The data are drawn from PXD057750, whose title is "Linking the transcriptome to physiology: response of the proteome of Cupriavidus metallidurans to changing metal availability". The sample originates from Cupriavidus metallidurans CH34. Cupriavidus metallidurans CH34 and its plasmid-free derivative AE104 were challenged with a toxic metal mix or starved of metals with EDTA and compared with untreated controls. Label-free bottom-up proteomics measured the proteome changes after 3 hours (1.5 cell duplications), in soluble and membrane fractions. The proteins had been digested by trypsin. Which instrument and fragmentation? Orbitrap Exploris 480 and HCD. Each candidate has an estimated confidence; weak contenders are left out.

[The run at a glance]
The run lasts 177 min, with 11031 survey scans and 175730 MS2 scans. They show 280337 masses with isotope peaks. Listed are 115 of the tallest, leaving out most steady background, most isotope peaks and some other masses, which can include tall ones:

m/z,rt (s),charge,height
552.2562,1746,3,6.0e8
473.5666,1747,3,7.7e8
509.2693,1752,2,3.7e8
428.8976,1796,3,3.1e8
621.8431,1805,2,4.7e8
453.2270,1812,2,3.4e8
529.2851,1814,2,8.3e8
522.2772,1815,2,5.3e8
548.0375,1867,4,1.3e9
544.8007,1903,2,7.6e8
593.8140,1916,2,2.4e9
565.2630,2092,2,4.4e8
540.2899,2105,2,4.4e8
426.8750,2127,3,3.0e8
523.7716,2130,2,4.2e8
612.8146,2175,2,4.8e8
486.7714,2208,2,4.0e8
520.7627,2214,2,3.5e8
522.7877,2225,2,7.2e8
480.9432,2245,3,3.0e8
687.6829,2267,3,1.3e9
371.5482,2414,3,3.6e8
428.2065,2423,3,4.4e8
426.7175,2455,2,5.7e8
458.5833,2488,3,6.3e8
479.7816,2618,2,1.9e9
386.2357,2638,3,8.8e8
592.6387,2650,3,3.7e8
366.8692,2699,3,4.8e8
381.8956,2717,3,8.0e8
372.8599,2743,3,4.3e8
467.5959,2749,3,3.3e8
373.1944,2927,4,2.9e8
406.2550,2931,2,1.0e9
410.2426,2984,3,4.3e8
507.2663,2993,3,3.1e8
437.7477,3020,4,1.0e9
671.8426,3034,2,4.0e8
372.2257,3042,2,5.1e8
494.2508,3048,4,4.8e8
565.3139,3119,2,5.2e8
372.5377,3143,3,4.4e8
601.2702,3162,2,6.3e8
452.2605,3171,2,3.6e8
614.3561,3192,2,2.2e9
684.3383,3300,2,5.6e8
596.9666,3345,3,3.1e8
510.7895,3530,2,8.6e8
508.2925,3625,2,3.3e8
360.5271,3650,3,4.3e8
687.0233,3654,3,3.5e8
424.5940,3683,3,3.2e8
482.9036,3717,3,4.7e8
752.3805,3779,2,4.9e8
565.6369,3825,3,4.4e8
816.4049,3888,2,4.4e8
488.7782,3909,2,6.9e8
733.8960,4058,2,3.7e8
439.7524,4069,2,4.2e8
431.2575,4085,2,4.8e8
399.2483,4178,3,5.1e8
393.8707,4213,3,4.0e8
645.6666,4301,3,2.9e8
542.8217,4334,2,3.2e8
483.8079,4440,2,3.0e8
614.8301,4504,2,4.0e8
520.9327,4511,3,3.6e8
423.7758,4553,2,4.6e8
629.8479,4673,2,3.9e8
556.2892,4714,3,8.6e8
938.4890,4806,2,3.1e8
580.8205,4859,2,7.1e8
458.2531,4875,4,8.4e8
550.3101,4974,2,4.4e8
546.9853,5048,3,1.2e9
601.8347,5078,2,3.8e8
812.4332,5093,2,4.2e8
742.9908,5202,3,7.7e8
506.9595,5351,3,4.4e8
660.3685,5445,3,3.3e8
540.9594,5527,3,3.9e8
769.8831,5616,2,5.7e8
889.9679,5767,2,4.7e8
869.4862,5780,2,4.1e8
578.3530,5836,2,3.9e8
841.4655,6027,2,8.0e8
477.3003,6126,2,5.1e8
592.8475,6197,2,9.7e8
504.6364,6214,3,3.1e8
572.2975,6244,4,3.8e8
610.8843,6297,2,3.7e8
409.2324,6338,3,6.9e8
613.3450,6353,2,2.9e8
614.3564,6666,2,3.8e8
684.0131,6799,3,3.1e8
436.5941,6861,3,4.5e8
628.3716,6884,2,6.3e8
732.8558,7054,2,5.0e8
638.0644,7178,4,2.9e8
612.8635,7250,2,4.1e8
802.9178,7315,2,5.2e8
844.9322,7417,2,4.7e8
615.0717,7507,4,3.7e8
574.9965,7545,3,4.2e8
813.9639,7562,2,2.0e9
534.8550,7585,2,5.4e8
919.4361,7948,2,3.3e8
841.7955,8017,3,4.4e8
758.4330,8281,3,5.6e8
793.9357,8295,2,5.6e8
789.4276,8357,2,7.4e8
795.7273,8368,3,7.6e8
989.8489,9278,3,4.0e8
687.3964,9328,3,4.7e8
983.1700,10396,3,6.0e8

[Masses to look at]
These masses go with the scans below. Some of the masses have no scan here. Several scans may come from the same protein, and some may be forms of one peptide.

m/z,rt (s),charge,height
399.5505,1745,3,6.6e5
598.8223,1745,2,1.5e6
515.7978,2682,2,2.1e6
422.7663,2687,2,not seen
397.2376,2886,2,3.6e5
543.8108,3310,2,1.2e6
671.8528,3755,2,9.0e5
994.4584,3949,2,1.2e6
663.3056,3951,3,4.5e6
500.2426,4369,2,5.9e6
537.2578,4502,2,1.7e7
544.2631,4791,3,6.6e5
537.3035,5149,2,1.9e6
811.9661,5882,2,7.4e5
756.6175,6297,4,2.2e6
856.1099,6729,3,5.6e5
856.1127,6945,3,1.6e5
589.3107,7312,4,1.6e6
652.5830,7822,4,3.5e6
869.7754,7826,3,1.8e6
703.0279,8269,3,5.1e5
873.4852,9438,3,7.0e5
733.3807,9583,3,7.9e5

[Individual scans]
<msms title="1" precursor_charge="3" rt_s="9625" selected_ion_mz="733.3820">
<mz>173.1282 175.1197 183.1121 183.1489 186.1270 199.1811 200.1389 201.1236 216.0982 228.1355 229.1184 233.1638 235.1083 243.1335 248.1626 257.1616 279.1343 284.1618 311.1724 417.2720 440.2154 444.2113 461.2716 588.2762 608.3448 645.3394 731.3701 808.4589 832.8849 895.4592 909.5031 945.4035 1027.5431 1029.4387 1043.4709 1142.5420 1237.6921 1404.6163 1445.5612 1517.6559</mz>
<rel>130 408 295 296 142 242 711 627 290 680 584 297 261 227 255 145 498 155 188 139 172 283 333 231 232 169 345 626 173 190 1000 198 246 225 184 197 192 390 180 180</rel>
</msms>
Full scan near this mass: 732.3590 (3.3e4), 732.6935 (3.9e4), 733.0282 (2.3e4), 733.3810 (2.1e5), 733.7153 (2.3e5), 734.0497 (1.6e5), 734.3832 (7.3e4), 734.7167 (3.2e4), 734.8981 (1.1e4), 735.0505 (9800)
Peaks accounted for: 175.1197 [y1 +R], 1029.4387 [y8], 1142.5420 [y9 +I], 1404.6163 [y11 +DF], 228.1355 [b2 +NL], 200.1389 [a2], 257.1616 [a3]
Best hit: NLGGIIIIDFIDMENVEHR (confidence 90%)
Source protein: Ribonuclease G (rng, Q1LQB2)

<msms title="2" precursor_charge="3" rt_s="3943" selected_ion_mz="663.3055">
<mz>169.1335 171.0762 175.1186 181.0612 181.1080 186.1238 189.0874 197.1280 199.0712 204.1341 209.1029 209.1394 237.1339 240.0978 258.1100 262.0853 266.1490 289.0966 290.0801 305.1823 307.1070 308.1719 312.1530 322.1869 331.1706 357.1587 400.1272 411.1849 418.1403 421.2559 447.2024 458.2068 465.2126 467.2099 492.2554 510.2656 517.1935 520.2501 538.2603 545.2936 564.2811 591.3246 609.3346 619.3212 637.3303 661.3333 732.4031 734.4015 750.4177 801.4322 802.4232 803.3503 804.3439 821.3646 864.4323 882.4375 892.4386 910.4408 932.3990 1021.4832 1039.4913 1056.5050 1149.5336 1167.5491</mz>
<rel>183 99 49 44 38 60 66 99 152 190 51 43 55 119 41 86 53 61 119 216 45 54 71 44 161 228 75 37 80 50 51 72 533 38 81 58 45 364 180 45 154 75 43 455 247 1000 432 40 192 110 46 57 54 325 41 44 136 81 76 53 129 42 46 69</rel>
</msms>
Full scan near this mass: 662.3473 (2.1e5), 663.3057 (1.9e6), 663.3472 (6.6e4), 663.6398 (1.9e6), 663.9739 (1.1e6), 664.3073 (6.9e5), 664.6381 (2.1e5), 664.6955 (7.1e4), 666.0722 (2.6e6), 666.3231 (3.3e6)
Peaks accounted for: 204.1341 [y2 +GK], 305.1823 [y3 +T], 465.2126 [y4 +C[+57.0215]], 564.2811 [y5 +V], 661.3333 [y6 +P], 331.1706 [y6(2+)], 821.3646 [y7 +C[+57.0215]], 411.1849 [y7(2+)], 538.2603 [b5], 637.3303 [b6 +V], 750.4177 [b7 +L], 910.4408 [b8 +C[+57.0215]], 1039.4913 [b9 +E], 520.2501 [b9(2+)], 1167.5491 [b10 +Q], 186.1238 [y2-H2O], 447.2024 [y4-H2O], 803.3503 [y7-H2O], 804.3439 [y7-NH3], 932.3990 [y8-NH3], 199.0712 [b2-H2O], 312.1530 [b3-H2O], 619.3212 [b6-H2O], 732.4031 [b7-H2O], 892.4386 [b8-H2O], 1021.4832 [b9-H2O], 1149.5336 [b10-H2O], 189.0874 [a2], 510.2656 [a5], 609.3346 [a6], 169.1335 [internal PV-CO], 181.1080 [internal AH-CO], 197.1280 [internal PV], 209.1029 [internal AH], 209.1394 [internal HV-CO], 237.1339 [internal HV], 240.0978 [internal EQ-H2O], 258.1100 [internal EQ], 262.0853 [internal C[+57.0215]T], 289.0966 [internal QC[+57.0215]], 290.0801 [internal C[+57.0215]E], 308.1719 [internal AHV], 322.1869 [internal LAH], 357.1587 [internal C[+57.0215]PV], 400.1272 [internal C[+57.0215]EQ-H2O], 418.1403 [internal C[+57.0215]EQ], 421.2559 [internal LAHV], 458.2068 [internal PVC[+57.0215]T], 517.1935 [internal C[+57.0215]PVC[+57.0215]]
Best hit: ESLAHVLC[+57.0215]EQC[+57.0215]PVC[+57.0215]TGK (confidence 99%)
Source protein: Ribonuclease G (rng, Q1LQB2)

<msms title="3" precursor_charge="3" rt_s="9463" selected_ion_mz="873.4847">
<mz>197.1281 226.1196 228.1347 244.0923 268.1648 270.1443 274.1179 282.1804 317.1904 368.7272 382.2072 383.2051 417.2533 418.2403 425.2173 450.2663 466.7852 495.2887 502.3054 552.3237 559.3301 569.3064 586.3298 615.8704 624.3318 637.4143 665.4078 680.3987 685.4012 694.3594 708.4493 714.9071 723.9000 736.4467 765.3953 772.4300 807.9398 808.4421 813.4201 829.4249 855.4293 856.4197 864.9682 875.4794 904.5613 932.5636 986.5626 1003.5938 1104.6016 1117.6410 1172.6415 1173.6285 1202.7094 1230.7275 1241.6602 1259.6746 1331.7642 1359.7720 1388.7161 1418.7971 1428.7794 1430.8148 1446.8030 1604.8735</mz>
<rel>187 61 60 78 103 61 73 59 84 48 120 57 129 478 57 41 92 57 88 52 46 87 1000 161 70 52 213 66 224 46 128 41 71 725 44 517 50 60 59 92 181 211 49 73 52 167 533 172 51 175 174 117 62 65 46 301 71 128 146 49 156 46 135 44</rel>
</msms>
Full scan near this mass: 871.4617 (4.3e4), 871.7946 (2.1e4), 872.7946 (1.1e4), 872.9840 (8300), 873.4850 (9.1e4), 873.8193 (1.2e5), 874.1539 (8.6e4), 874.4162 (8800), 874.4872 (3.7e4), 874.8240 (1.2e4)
Peaks accounted for: 317.1904 [y3 +AAR], 418.2403 [y4 +T], 586.3298 [y6 +PA], 685.4012 [y7 +V], 772.4300 [y8 +S], 986.5626 [y10 +LT], 1172.6415 [y11 +W], 1259.6746 [y12 +S], 1388.7161 [y13 +E], 552.3237 [b5], 665.4078 [b6 +L], 736.4467 [b7 +A], 368.7272 [b7(2+)], 417.2533 [b8(2+) +P], 932.5636 [b9 +V], 466.7852 [b9(2+)], 1003.5938 [b10 +A], 502.3054 [b10(2+)], 1117.6410 [b11 +N], 559.3301 [b11(2+)], 1230.7275 [b12 +L], 615.8704 [b12(2+)], 1359.7720 [b13 +E], 1446.8030 [b14 +S], 723.9000 [b14(2+)], 569.3064 [y6-NH3], 1241.6602 [y12-H2O], 1428.7794 [b14-H2O], 714.9071 [b14-H2O(2+)], 807.9398 [b15-H2O(2+)], 808.4421 [b15-NH3(2+)], 864.9682 [b16-NH3(2+)], 637.4143 [a6], 708.4493 [a7], 197.1281 [internal PV], 228.1347 [internal NL], 268.1648 [internal APV], 270.1443 [internal PAT], 274.1179 [internal SW], 282.1804 [internal LPA], 382.2072 [internal PVAN], 495.2887 [internal PVANL], 624.3318 [internal PVANLE]
Best hit: NRLPALAPVANLESWLTSVPATAAR (confidence 99%)
Source protein: Ribosomal RNA small subunit methyltransferase E (Rmet_2983, Q1LJ20)

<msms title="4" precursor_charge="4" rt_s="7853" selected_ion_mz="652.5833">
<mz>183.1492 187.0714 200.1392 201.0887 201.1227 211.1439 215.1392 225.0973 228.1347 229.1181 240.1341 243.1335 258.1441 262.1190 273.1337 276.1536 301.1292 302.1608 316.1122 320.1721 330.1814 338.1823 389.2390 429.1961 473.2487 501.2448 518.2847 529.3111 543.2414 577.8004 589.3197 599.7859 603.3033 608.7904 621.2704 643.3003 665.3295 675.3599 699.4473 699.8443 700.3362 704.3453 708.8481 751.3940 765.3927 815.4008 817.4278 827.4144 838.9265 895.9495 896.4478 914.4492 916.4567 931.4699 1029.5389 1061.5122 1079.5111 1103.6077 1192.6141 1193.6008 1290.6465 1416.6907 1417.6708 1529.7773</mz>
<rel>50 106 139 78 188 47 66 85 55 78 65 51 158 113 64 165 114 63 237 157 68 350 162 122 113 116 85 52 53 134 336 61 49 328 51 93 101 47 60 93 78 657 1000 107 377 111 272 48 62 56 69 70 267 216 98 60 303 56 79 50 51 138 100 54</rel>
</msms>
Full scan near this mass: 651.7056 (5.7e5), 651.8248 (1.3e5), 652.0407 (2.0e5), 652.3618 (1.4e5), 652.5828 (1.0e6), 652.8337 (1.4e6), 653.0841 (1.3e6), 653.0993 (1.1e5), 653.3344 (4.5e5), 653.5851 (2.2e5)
Peaks accounted for: 276.1536 [y2 +EK], 389.2390 [y3 +I], 518.2847 [y4 +E], 589.3197 [y5 +A], 704.3453 [y6 +D], 817.4278 [y7 +I], 931.4699 [y8 +N], 201.1227 [b2 +LS], 338.1823 [b3 +H], 501.2448 [b4 +Y], 577.8004 [b10(2+)], 1416.6907 [b12 +FD], 708.8481 [b12(2+)], 1529.7773 [b13 +L], 765.3927 [b13(2+)], 838.9265 [b14(2+) +F], 895.9495 [b15(2+) +N], 258.1441 [y2-H2O], 914.4492 [y8-NH3], 1061.5122 [y9-NH3], 320.1721 [b3-H2O], 699.8443 [b12-H2O(2+)], 700.3362 [b12-NH3(2+)], 473.2487 [a4], 183.1492 [internal PI-CO], 187.0714 [internal GE], 200.1392 [internal NI-CO], 201.0887 [internal AE], 211.1439 [internal PI], 215.1392 [internal EI-CO], 225.0973 [internal SH], 228.1347 [internal NI], 229.1181 [internal DL], 243.1335 [internal EI], 262.1190 [internal FN], 273.1337 [internal HY-CO], 301.1292 [internal HY], 316.1122 [internal DAE], 429.1961 [internal IDAE], 896.4478 [b15(2+) isotope]
Best hit: LSHYTGERPIFDLFNIDAEIEK (confidence 99%)
Source protein: Ribonuclease G (rng, Q1LQB2)

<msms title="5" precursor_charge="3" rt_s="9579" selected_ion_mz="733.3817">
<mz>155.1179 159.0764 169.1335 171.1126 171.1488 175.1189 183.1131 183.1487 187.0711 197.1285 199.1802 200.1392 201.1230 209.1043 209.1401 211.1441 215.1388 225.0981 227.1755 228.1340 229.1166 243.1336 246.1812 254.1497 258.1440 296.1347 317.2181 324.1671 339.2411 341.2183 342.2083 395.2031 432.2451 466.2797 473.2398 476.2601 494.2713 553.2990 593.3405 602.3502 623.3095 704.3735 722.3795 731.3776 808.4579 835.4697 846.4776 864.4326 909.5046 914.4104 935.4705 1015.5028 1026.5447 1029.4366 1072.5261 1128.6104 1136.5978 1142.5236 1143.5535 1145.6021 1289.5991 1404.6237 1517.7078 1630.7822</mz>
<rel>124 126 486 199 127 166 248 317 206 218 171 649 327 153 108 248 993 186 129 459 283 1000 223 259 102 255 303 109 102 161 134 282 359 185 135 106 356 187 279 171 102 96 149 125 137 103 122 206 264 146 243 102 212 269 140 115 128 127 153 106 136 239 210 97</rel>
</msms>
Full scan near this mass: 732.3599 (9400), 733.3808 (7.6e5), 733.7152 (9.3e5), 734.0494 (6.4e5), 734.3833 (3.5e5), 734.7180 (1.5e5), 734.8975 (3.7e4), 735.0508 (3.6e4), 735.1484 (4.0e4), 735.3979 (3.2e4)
Same precursor as scan 1. Shared peaks include that scan's b2, y1, y8, y9 and y11.
Peaks accounted for: 175.1189 [y1 +R], 914.4104 [y7], 1029.4366 [y8 +D], 1142.5236 [y9 +I], 1289.5991 [y10 +F], 1404.6237 [y11 +D], 1517.7078 [y12 +I], 1630.7822 [y13 +I], 228.1340 [b2 +NL], 324.1671 [b4-H2O], 200.1392 [a2]
Best hit: NLGGIIIIDFIDMENVEHR (confidence 99%)
Source protein: Ribonuclease G (rng, Q1LQB2)

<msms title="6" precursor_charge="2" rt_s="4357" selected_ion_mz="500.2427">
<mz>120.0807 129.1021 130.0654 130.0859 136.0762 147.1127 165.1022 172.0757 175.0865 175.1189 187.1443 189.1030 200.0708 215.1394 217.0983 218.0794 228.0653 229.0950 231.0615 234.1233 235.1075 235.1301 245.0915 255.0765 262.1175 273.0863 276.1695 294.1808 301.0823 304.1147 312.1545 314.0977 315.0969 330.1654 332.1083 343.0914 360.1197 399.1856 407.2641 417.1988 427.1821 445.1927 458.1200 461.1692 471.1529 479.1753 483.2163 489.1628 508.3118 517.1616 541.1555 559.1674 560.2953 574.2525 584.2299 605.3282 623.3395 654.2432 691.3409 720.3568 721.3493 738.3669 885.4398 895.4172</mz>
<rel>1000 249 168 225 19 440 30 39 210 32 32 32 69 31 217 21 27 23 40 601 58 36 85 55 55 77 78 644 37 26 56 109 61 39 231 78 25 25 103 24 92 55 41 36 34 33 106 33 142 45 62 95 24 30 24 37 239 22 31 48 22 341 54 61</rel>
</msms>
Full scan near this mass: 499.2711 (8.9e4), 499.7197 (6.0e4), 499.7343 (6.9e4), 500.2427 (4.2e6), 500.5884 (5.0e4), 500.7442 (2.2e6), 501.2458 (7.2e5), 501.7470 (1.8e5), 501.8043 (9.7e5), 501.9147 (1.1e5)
Peaks accounted for: 147.1127 [y1 +K], 294.1808 [y2 +F], 407.2641 [y3 +I], 508.3118 [y4 +T], 623.3395 [y5 +D], 738.3669 [y6 +D], 885.4398 [y7 +F], 262.1175 [b2 +NF], 129.1021 [y1-H2O], 130.0859 [y1-NH3], 276.1695 [y2-H2O], 605.3282 [y5-H2O], 720.3568 [y6-H2O], 245.0915 [b2-NH3], 360.1197 [b3-NH3], 234.1233 [a2], 187.1443 [internal TI-CO], 215.1394 [internal TI], 231.0615 [internal DD], 312.1545 [internal DTI-H2O], 314.0977 [internal DDT-H2O], 330.1654 [internal DTI], 332.1083 [internal DDT], 445.1927 [internal DDTI], 479.1753 [internal FDDT], 120.0807 [imm F]
Best hit: NFDDTIFK (confidence 99%)
Source protein: Ribonuclease G (rng, Q1LQB2)

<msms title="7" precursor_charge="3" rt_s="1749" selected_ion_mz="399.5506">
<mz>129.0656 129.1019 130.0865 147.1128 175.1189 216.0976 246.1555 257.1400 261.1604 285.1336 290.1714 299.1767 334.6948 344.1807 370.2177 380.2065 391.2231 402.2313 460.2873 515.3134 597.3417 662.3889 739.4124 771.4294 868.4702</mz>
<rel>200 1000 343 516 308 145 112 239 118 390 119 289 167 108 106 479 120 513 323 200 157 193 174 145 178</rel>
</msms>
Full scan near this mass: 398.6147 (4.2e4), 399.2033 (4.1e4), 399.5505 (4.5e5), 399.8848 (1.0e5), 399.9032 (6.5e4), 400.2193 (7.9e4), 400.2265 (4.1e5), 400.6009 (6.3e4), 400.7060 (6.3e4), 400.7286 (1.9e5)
Peaks accounted for: 175.1189 [y1 +R], 246.1555 [y2 +A], 460.2873 [y4 +TI], 597.3417 [y5 +H], 299.1767 [y5(2+)], 334.6948 [y6(2+) +A], 370.2177 [y7(2+) +A], 868.4702 [y8 +E], 216.0976 [b2 +TN], 290.1714 [y5-H2O(2+)]
Best hit: TNLEAAHTIAR (confidence 99%)
Source protein: Ribonuclease G (rng, Q1LQB2)

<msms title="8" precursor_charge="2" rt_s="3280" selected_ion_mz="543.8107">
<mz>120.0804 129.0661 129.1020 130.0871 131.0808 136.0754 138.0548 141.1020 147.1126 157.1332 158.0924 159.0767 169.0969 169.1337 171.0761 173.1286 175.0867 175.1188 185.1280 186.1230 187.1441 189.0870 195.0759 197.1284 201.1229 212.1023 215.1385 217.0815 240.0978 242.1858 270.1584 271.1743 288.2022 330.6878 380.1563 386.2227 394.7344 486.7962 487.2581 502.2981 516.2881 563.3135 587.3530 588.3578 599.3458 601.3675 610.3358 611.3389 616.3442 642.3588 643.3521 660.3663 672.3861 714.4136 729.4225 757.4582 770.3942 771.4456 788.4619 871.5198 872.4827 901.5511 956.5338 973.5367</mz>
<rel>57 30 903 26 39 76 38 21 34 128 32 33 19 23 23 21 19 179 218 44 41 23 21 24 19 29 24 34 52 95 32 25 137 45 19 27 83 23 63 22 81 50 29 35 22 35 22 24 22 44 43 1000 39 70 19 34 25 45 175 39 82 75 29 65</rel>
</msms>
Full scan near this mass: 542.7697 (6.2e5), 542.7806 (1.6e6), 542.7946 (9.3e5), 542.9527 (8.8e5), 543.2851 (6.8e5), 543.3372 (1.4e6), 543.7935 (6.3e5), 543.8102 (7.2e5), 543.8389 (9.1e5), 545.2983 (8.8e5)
Peaks accounted for: 175.1188 [y1 +R], 288.2022 [y2 +L], 757.4582 [y6], 872.4827 [y7 +D], 973.5367 [y8 +T], 215.1385 [b2 +IT], 158.0924 [y1-NH3], 271.1743 [y2-NH3], 197.1284 [b2-H2O], 187.1441 [a2]
Best hit: ITDQEIVLR (confidence 90%)
Source protein: Type IV pilus assembly protein PilP (pilP, Q1LI85)

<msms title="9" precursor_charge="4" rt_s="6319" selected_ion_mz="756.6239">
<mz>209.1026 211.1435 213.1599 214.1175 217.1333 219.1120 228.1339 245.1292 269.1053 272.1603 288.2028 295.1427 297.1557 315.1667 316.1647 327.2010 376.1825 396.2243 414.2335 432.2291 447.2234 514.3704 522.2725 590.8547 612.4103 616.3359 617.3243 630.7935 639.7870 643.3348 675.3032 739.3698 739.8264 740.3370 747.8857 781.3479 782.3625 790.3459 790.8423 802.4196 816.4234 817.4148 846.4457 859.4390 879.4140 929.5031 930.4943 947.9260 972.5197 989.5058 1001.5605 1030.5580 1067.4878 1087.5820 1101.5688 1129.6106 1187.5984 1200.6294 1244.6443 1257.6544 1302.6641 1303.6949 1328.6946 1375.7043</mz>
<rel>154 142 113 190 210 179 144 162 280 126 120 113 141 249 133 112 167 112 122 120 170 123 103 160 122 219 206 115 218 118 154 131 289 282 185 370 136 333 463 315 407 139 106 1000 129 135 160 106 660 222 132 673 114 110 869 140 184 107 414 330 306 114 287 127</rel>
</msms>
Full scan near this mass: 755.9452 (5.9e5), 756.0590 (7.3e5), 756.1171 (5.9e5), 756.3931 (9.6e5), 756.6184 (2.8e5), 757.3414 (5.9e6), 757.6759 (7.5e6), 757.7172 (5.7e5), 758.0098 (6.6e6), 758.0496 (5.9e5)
Peaks accounted for: 376.1825 [y4], 447.2234 [y5 +A], 617.3243 [y7 +GL], 816.4234 [y9 +AQ], 929.5031 [y10 +L], 1030.5580 [y11 +T], 1129.6106 [y12 +V], 209.1026 [b2 +HA], 739.3698 [b8], 639.7870 [b13(2+)], 675.3032 [b14(2+) +A], 739.8264 [b15(2+) +E], 790.3459 [b16(2+) +T], 947.9260 [b19(2+) +PFA], 630.7935 [b13-H2O(2+)], 781.3479 [b16-H2O(2+)], 272.1603 [internal TLG], 316.1647 [internal PFA], 414.2335 [internal TLAQ], 790.8423 [b16(2+) isotope]
Best hit: HASATLGTHDASEAETPFAVTLAQGLAGGDK (confidence 90%)
Source protein: Ribosomal RNA small subunit methyltransferase E (Rmet_2983, Q1LJ20)

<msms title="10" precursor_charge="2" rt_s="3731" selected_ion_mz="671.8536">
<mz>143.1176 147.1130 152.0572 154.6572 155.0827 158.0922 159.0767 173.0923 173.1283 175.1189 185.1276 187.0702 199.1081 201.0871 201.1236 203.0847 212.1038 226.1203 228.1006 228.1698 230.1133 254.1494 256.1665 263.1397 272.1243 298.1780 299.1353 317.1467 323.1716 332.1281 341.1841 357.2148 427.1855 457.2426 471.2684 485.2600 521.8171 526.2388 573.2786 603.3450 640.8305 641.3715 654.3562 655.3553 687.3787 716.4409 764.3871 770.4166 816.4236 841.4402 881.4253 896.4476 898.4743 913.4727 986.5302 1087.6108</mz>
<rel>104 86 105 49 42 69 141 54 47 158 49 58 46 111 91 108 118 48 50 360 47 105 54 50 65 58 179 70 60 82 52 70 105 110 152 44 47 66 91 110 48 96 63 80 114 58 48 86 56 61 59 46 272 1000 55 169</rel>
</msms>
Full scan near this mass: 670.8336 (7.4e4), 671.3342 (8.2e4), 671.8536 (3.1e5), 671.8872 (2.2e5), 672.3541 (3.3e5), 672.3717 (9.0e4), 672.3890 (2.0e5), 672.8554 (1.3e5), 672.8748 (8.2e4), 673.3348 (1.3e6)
Peaks accounted for: 175.1189 [y1 +R], 687.3787 [y6], 816.4236 [y7 +E], 913.4727 [y8 +P], 457.2426 [y8(2+)], 159.0767 [b2 +AS], 230.1133 [b3 +A], 317.1467 [b4 +S], 158.0922 [y1-NH3], 896.4476 [y8-NH3], 212.1038 [b3-H2O], 299.1353 [b4-H2O], 298.1780 [internal SLP]
Best hit: ASASLPELAQAER (confidence 95%)
Source protein: Ribosomal RNA small subunit methyltransferase E (Rmet_2983, Q1LJ20)

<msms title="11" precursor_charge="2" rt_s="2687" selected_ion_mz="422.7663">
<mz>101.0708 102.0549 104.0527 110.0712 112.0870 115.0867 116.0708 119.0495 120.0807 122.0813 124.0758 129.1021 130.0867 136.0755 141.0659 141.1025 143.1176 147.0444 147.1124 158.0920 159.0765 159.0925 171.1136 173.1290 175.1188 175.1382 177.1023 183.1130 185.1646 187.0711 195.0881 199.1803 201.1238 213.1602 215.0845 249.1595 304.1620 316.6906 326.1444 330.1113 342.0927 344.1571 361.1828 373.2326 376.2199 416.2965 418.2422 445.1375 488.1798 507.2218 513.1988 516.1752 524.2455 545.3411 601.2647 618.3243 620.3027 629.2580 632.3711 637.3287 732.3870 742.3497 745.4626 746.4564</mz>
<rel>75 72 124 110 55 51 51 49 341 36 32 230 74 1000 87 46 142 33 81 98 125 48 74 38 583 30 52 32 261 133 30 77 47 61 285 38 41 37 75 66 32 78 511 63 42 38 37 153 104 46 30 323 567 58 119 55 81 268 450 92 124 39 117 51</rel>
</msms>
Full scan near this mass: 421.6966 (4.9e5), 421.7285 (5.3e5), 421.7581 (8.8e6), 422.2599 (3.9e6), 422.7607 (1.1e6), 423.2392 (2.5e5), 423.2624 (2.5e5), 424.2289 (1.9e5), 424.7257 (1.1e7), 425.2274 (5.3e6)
Peaks accounted for: 175.1188 [y1 +R], 416.2965 [y3 +LK], 545.3411 [y4 +E], 632.3711 [y5 +S], 316.6906 [y5(2+)], 745.4626 [y6 +L], 373.2326 [y6(2+)], 213.1602 [b2 +VL], 158.0920 [y1-NH3], 185.1646 [a2], 102.0549 [imm E], 112.0870 [imm R-NH3]
Best hit: VLSELKR (confidence 95%)
Source protein: Ribonuclease G (rng, Q1LQB2)

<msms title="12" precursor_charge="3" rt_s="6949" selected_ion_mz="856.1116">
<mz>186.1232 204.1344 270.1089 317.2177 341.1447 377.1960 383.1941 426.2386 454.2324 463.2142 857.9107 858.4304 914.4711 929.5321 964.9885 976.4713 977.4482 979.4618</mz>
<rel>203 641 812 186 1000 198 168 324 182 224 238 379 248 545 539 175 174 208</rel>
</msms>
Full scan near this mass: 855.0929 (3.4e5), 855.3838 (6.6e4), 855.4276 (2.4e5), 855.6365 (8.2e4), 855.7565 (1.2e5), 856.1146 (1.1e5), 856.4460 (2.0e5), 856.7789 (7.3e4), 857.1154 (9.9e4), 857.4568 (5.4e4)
Peaks accounted for: 204.1344 [y2 +GK], 317.2177 [y3 +I], 929.5321 [y9], 857.9107 [y17(2+)], 914.4711 [y18(2+) +L], 964.9885 [y19(2+) +T], 454.2324 [b5], 186.1232 [y2-H2O], 270.1089 [internal PGD], 341.1447 [internal APGD]
Best hit: LAPGDAITLFN[+0.9840]GQGGSHPATLTEIGK (confidence 75%)
Source protein: Ribosomal RNA small subunit methyltransferase E (Rmet_2983, Q1LJ20), if the peptide is right

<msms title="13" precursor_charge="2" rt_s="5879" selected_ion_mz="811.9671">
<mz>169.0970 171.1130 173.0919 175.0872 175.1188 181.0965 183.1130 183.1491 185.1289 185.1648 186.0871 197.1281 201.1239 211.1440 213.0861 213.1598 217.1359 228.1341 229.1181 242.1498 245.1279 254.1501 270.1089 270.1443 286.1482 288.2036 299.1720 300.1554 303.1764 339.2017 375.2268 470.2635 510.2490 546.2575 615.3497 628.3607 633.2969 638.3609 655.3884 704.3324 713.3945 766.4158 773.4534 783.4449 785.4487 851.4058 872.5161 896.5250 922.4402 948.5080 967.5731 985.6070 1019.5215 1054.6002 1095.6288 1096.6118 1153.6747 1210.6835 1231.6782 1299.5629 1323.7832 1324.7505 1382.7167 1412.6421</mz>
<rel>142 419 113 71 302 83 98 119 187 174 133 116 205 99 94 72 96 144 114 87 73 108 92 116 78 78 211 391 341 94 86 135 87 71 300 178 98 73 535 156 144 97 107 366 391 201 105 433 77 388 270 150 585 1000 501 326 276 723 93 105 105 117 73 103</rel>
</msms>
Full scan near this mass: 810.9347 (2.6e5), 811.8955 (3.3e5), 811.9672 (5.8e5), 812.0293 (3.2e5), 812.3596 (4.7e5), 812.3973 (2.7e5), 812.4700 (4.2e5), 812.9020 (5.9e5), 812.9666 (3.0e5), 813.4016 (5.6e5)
Peaks accounted for: 175.1188 [y1 +R], 655.3884 [y6], 783.4449 [y7 +Q], 896.5250 [y8 +I], 967.5731 [y9 +A], 1054.6002 [y10 +S], 1153.6747 [y11 +V], 1210.6835 [y12 +G], 1323.7832 [y13 +L], 171.1130 [b2 +AV], 300.1554 [b3 +E], 470.2635 [b5 +LG], 766.4158 [y7-NH3], 638.3609 [b7-H2O], 339.2017 [internal IQP]
Best hit: AVELGVSAIQPLQAAR (confidence 99%)
Source protein: Ribosomal RNA small subunit methyltransferase E (Rmet_2983, Q1LJ20)

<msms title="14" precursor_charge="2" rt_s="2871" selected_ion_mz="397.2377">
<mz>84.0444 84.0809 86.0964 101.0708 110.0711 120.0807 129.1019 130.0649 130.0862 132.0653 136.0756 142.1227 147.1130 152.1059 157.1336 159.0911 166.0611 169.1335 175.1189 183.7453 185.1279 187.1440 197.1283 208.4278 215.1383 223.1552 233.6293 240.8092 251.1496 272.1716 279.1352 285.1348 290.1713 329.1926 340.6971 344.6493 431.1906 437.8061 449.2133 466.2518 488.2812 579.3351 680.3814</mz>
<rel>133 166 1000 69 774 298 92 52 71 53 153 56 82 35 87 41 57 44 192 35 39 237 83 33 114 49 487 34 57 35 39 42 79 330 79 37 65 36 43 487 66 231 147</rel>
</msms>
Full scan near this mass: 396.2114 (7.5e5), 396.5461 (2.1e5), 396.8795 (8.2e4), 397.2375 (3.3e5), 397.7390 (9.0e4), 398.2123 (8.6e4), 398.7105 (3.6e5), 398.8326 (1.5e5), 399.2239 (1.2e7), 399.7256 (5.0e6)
Peaks accounted for: no assignments
Best hit: no confident match

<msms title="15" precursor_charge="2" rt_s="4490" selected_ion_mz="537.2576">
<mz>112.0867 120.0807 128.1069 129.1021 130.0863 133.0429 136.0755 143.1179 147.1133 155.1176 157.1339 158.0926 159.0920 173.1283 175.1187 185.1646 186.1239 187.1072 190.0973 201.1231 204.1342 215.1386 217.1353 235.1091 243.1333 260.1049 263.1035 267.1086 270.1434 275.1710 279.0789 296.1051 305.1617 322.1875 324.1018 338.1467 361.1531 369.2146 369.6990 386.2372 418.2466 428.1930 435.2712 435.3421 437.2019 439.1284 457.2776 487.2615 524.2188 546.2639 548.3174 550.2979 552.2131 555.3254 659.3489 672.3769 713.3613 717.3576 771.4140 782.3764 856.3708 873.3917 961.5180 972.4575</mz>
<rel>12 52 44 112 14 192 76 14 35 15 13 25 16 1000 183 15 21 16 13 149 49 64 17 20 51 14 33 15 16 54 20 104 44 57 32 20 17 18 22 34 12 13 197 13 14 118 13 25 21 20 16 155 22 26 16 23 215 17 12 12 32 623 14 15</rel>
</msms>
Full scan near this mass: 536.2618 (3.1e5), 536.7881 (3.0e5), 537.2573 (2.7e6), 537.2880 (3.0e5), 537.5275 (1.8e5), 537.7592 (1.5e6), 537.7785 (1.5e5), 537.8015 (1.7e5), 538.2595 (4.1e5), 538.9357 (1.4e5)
Peaks accounted for: 175.1187 [y1 +R], 322.1875 [y2 +F], 435.2712 [y3 +I], 550.2979 [y4 +D], 713.3613 [y5 +Y], 873.3917 [y6 +C[+57.0215]], 437.2019 [y6(2+)], 972.4575 [y7 +V], 201.1231 [b2 +TV], 361.1531 [b3 +C[+57.0215]], 524.2188 [b4 +Y], 158.0926 [y1-NH3], 305.1617 [y2-NH3], 418.2466 [y3-NH3], 856.3708 [y6-NH3], 428.1930 [y6-H2O(2+)], 173.1283 [a2], 260.1049 [internal VC[+57.0215]], 296.1051 [internal C[+57.0215]Y-CO], 324.1018 [internal C[+57.0215]Y], 439.1284 [internal C[+57.0215]YD], 552.2131 [internal C[+57.0215]YDI], 112.0867 [imm R-NH3], 120.0807 [imm F], 133.0429 [imm C(cam)], 136.0755 [imm Y]
Best hit: TVC[+57.0215]YDIFR (confidence 99%)
Source protein: Ribonuclease G (rng, Q1LQB2)

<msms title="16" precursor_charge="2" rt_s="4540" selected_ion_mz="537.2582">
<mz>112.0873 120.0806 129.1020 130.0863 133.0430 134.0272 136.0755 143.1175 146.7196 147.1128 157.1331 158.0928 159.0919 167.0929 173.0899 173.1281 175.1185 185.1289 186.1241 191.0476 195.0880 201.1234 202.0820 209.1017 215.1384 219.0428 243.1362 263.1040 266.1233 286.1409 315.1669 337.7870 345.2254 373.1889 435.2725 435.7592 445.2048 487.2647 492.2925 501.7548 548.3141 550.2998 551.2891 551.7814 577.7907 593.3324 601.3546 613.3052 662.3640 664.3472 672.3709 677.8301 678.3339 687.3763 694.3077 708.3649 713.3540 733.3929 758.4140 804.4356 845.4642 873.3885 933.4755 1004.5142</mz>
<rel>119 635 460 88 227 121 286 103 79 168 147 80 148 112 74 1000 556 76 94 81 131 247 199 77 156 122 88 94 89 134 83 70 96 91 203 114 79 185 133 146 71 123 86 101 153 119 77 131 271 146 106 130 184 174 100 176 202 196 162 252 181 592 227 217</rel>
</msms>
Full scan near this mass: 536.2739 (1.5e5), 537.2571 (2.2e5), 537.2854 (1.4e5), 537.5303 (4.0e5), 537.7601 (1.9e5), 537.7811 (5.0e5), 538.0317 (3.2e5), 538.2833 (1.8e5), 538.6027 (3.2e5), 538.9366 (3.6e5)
The same precursor as scan 15. The peaks in common include that scan's b2, y1, y3, y4, y5 and y6.
Peaks accounted for: 175.1185 [y1 +R], 435.2725 [y3 +IF], 550.2998 [y4 +D], 713.3540 [y5 +Y], 873.3885 [y6 +C[+57.0215]], 201.1234 [b2 +TV], 158.0928 [y1-NH3], 173.1281 [a2], 112.0873 [imm R-NH3], 120.0806 [imm F], 133.0430 [imm C(cam)], 136.0755 [imm Y]
Best hit: TVC[+57.0215]YDIFR (confidence 98%)
Source protein: Ribonuclease G (rng, Q1LQB2)

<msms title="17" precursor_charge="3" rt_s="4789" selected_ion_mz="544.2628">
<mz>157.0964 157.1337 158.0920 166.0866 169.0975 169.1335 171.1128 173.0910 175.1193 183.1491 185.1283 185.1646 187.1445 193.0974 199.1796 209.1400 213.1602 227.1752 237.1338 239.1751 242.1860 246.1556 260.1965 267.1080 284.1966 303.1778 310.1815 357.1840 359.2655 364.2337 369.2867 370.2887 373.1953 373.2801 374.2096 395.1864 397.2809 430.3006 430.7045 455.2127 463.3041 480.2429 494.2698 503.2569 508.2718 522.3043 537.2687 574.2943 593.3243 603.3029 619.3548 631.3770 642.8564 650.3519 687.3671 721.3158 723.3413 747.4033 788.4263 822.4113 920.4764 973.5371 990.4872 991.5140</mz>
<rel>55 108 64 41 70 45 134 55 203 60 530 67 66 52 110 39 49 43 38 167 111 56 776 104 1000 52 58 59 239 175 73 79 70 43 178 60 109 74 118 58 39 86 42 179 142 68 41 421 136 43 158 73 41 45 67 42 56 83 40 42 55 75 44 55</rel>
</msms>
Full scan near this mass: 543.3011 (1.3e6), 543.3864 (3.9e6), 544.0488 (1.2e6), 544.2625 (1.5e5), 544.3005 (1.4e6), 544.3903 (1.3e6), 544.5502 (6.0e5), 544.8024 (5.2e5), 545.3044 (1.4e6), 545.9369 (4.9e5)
Peaks accounted for: 537.2687 [y4], 650.3519 [y5 +L], 747.4033 [y6 +P], 374.2096 [y6(2+)], 267.1080 [b2 +HE], 721.3158 [b6]
Best hit: HEPLEDYPLENFK (confidence 90%)
Source protein: Type IV pilus assembly protein PilP (pilP, Q1LI85)
Apparently also in the isolation window: IIHVADATGHAVVTTLAEQAR (4+), giving 175.1193 [y1], 227.1752 [b2], 246.1556 [y2], 364.2337 [b3], 463.3041 [b4], 503.2569 [y4], 574.2943 [y5], 788.4263 [y7]

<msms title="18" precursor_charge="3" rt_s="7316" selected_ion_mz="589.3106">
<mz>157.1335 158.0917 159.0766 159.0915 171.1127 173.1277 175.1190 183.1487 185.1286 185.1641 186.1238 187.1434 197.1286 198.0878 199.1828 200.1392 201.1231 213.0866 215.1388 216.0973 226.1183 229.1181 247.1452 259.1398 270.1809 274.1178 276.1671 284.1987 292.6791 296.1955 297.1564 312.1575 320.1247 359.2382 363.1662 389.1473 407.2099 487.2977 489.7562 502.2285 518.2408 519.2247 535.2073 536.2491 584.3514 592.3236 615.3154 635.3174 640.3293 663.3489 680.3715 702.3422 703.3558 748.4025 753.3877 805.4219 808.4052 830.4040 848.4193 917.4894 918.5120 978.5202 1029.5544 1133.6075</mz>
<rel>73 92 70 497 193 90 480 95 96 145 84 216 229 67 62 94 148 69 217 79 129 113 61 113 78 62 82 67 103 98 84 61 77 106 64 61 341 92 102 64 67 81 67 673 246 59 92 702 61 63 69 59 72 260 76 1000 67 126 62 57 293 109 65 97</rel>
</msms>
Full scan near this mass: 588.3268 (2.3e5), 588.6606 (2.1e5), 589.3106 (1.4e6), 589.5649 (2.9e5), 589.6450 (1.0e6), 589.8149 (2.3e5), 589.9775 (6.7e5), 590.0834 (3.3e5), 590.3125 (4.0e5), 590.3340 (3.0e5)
Peaks accounted for: 175.1190 [y1 +R], 276.1671 [y2 +T], 407.2099 [y3 +M], 536.2491 [y4 +E], 635.3174 [y5 +V], 748.4025 [y6 +L], 805.4219 [y7 +G], 918.5120 [y8 +L], 1133.6075 [y10 +SQ], 215.1388 [b2 +IT], 848.4193 [b8], 158.0917 [y1-NH3], 259.1398 [y2-NH3], 518.2408 [y4-H2O], 519.2247 [y4-NH3], 197.1286 [b2-H2O], 296.1955 [b3-H2O], 615.3154 [b6-H2O], 702.3422 [b7-H2O], 830.4040 [b8-H2O], 187.1434 [a2], 171.1127 [internal LG], 173.1277 [internal TV-CO], 198.0878 [internal SQ-H2O], 201.1231 [internal TV], 216.0973 [internal SQ], 229.1181 [internal VE], 270.1809 [internal GLV], 284.1987 [internal LGL], 320.1247 [internal N[+0.9840]GF], 363.1662 [internal FSQ]
Best hit: ITVN[+0.9840]GFSQLGLVEMTR (confidence 90%)
Source protein: Ribonuclease G (rng, Q1LQB2)

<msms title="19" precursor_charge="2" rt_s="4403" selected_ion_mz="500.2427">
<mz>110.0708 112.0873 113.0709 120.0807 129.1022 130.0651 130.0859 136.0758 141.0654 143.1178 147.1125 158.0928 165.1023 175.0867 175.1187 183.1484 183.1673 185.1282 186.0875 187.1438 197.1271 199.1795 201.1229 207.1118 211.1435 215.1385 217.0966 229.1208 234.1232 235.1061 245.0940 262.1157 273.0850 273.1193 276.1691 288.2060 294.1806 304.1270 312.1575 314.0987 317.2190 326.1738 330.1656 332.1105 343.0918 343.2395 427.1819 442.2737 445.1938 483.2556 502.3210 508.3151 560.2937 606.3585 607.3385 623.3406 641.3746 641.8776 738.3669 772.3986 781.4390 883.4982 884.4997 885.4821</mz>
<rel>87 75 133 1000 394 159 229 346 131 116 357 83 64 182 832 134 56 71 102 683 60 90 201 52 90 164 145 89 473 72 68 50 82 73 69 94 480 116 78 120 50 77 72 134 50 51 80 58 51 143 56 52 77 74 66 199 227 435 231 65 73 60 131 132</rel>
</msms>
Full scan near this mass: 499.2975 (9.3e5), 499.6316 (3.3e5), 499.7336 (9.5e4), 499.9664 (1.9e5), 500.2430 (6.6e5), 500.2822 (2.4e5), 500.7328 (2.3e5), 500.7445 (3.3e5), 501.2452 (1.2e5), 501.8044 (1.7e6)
The same precursor as scan 6. The peaks in common include that scan's b2, y1, y2, y4, y5 and y6.
Peaks accounted for: 147.1125 [y1 +K], 294.1806 [y2 +F], 508.3151 [y4 +TI], 623.3406 [y5 +D], 738.3669 [y6 +D], 262.1157 [b2 +NF], 129.1022 [y1-H2O], 130.0859 [y1-NH3], 276.1691 [y2-H2O], 245.0940 [b2-NH3], 234.1232 [a2], 312.1575 [internal DTI-H2O], 314.0987 [internal DDT-H2O], 330.1656 [internal DTI], 332.1105 [internal DDT], 445.1938 [internal DDTI], 120.0807 [imm F]
Best hit: NFDDTIFK (confidence 99%)
Source protein: Ribonuclease G (rng, Q1LQB2)

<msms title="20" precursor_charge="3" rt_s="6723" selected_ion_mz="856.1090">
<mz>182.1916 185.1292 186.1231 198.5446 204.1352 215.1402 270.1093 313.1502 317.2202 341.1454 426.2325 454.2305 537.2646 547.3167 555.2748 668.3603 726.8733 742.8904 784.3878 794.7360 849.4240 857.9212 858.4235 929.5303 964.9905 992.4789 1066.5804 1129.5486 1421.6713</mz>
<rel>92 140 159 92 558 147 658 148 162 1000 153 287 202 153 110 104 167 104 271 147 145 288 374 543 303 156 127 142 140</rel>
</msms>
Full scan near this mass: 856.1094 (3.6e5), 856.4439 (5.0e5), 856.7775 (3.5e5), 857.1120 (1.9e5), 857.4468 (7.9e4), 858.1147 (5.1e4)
Peaks accounted for: 204.1352 [y2 +GK], 317.2202 [y3 +I], 547.3167 [y5 +TE], 929.5303 [y9], 1066.5804 [y10 +H], 726.8733 [y15(2+)], 784.3878 [y16(2+) +N[+0.9840]], 857.9212 [y17(2+) +F], 964.9905 [y19(2+) +TL], 794.7360 [y24(3+)], 185.1292 [b2 +LA], 454.2305 [b5 +PGD], 186.1231 [y2-H2O], 849.4240 [y17-NH3(2+)], 426.2325 [a5], 215.1402 [internal IT], 270.1093 [internal PGD], 341.1454 [internal APGD], 555.2748 [internal PGDAIT], 858.4235 [y17(2+) isotope]
Best hit: LAPGDAITLFN[+0.9840]GQGGSHPATLTEIGK (confidence 90%)
Source protein: Ribosomal RNA small subunit methyltransferase E (Rmet_2983, Q1LJ20)

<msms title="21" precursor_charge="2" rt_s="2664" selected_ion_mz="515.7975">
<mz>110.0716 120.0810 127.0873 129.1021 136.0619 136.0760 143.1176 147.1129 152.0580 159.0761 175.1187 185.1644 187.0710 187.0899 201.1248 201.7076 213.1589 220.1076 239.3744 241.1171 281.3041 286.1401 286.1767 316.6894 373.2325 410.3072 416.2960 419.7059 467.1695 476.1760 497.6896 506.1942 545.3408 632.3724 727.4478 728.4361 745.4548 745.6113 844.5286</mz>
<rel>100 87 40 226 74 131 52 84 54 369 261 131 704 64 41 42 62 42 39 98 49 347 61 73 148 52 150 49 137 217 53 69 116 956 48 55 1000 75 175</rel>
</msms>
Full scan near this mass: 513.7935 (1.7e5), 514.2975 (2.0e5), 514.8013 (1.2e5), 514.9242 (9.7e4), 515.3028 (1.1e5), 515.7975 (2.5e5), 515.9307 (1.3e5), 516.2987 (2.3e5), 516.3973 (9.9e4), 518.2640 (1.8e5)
Against scan 11, the neutral mass is about 186.06 Da heavier. Shared peaks include scan 11's y1, y3, y4, y5, y5(2+), y6 and y6(2+).
Peaks accounted for: 175.1187 [y1 +R], 416.2960 [y3 +LK], 545.3408 [y4 +E], 632.3724 [y5 +S], 316.6894 [y5(2+)], 745.4548 [y6 +L], 373.2325 [y6(2+)], 844.5286 [y7 +V], 187.0710 [b2 +DA], 286.1401 [b3 +V], 727.4478 [y6-H2O], 728.4361 [y6-NH3], 159.0761 [a2], 185.1644 [internal VL-CO], 201.1248 [internal LS], 213.1589 [internal VL]
Best hit: DAVLSELKR (confidence 99%)
Source protein: Ribonuclease G (rng, Q1LQB2)

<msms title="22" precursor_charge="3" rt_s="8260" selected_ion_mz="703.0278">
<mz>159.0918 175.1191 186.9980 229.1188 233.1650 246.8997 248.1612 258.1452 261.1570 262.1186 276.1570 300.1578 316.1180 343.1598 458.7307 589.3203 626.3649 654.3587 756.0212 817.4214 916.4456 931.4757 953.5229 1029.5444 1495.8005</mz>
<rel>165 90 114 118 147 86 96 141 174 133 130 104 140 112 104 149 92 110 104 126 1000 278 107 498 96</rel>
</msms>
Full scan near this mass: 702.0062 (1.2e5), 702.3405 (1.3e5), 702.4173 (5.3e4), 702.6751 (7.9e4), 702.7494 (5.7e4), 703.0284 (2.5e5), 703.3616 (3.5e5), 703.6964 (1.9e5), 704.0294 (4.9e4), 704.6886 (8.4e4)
Compared with scan 4, the neutral mass is about 500.24 Da lighter. Recurring here: scan 4's y2, y5, y7 and y8. Shifted by that mass, divided by the ion's charge: that scan's b12 to 916.4456 (b8 here), b12(2+) to 458.7307 (b8(2+) here), b13 to 1029.5444 (b9 here).
Peaks accounted for: 276.1570 [y2 +EK], 589.3203 [y5 +AEI], 817.4214 [y7 +ID], 931.4757 [y8 +N], 654.3587 [b6], 916.4456 [b8 +FD], 458.7307 [b8(2+)], 1029.5444 [b9 +L], 258.1452 [y2-H2O], 626.3649 [a6], 229.1188 [internal DL], 262.1186 [internal FN], 300.1578 [internal IDA], 343.1598 [internal NID]
Best hit: TGERPIFDLFNIDAEIEK (confidence 90%)
Source protein: Ribonuclease G (rng, Q1LQB2)

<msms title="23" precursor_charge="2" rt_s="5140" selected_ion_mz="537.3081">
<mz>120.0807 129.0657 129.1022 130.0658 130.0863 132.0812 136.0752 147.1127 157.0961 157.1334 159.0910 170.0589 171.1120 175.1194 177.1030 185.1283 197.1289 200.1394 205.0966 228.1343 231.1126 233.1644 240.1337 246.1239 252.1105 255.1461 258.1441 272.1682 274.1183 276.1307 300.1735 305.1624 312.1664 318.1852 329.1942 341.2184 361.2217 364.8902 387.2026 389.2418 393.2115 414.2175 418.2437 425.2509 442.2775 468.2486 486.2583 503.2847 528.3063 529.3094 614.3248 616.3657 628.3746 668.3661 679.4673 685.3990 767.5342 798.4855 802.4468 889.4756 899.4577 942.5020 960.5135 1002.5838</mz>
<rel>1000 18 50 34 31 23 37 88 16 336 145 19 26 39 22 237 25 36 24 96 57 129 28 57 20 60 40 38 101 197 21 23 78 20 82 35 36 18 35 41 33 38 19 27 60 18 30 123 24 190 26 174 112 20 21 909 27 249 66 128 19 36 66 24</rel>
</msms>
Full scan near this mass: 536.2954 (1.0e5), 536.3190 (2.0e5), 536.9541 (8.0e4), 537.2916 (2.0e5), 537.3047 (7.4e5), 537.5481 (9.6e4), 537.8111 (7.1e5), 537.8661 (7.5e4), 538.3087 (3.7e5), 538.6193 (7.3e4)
Peaks accounted for: 175.1194 [y1 +R], 272.1682 [y2 +P], 329.1942 [y3 +G], 442.2775 [y4 +L], 529.3094 [y5 +S], 628.3746 [y6 +V], 685.3990 [y7 +G], 798.4855 [y8 +I], 1002.5838 [y10 +GF], 129.0657 [b2 +AG], 276.1307 [b3 +F], 802.4468 [b9], 255.1461 [y2-NH3], 312.1664 [y3-NH3], 425.2509 [y4-NH3], 668.3661 [y7-NH3], 614.3248 [b7-H2O], 528.3063 [prec-H2O(2+)], 129.1022 [internal GV-CO], 157.0961 [internal GV], 171.1120 [internal IG], 177.1030 [internal GF-CO], 205.0966 [internal GF], 240.1337 [internal SLG-H2O], 258.1441 [internal SLG], 120.0807 [imm F]
Best hit: AGFIGVSLGPR (confidence 99%)
Source protein: Ribosomal RNA small subunit methyltransferase E (Rmet_2983, Q1LJ20)

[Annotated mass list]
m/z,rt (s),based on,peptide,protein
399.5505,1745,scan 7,TNLEAAHTIAR,rng
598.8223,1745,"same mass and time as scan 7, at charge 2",TNLEAAHTIAR,rng
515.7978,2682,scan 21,DAVLSELKR,rng
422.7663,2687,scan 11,VLSELKR,rng
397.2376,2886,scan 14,not assigned,-
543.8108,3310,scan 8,ITDQEIVLR,pilP
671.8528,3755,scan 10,ASASLPELAQAER,Ribosomal RNA small subunit methyltransferase E (Q1LJ20)
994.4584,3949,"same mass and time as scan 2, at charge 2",ESLAHVLC[+57.0215]EQC[+57.0215]PVC[+57.0215]TGK,rng
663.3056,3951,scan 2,ESLAHVLC[+57.0215]EQC[+57.0215]PVC[+57.0215]TGK,rng
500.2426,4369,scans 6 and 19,NFDDTIFK,rng
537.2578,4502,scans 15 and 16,TVC[+57.0215]YDIFR,rng
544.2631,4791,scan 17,HEPLEDYPLENFK,pilP
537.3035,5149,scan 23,AGFIGVSLGPR,Ribosomal RNA small subunit methyltransferase E (Q1LJ20)
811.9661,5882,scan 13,AVELGVSAIQPLQAAR,Ribosomal RNA small subunit methyltransferase E (Q1LJ20)
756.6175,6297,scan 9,HASATLGTHDASEAETPFAVTLAQGLAGGDK,Ribosomal RNA small subunit methyltransferase E (Q1LJ20)
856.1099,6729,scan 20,LAPGDAITLFN[+0.9840]GQGGSHPATLTEIGK,Ribosomal RNA small subunit methyltransferase E (Q1LJ20)
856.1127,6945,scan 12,LAPGDAITLFN[+0.9840]GQGGSHPATLTEIGK (uncertain),"Ribosomal RNA small subunit methyltransferase E (Q1LJ20), if the peptide is right"
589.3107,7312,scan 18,ITVN[+0.9840]GFSQLGLVEMTR,rng
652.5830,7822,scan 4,LSHYTGERPIFDLFNIDAEIEK,rng
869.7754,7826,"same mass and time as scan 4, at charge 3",LSHYTGERPIFDLFNIDAEIEK,rng
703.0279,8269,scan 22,TGERPIFDLFNIDAEIEK,rng
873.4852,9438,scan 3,NRLPALAPVANLESWLTSVPATAAR,Ribosomal RNA small subunit methyltransferase E (Q1LJ20)
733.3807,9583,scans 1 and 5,NLGGIIIIDFIDMENVEHR,rng

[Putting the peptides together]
- Scans 1, 2, 4, 5, 6, 7, 11, 15, 16, 18, 19, 21 and 22: 10 peptides of Ribonuclease G (rng, Q1LQB2). These scans cover residues 278-299, 336-354, 360-387, 396-411, 416-432 and 440-447 of its 510 residues.
- Scans 3, 9, 10, 13, 20 and 23: 6 peptides of Ribosomal RNA small subunit methyltransferase E (Rmet_2983, Q1LJ20). These scans cover residues 32-57, 59-89, 97-112, 143-167, 174-186 and 215-225 of its 247 residues. Scan 12 may belong here too.
- Scans 8 and 17: 2 peptides of Type IV pilus assembly protein PilP (pilP, Q1LI85). These scans cover residues 96-108 and 148-156 of its 179 residues.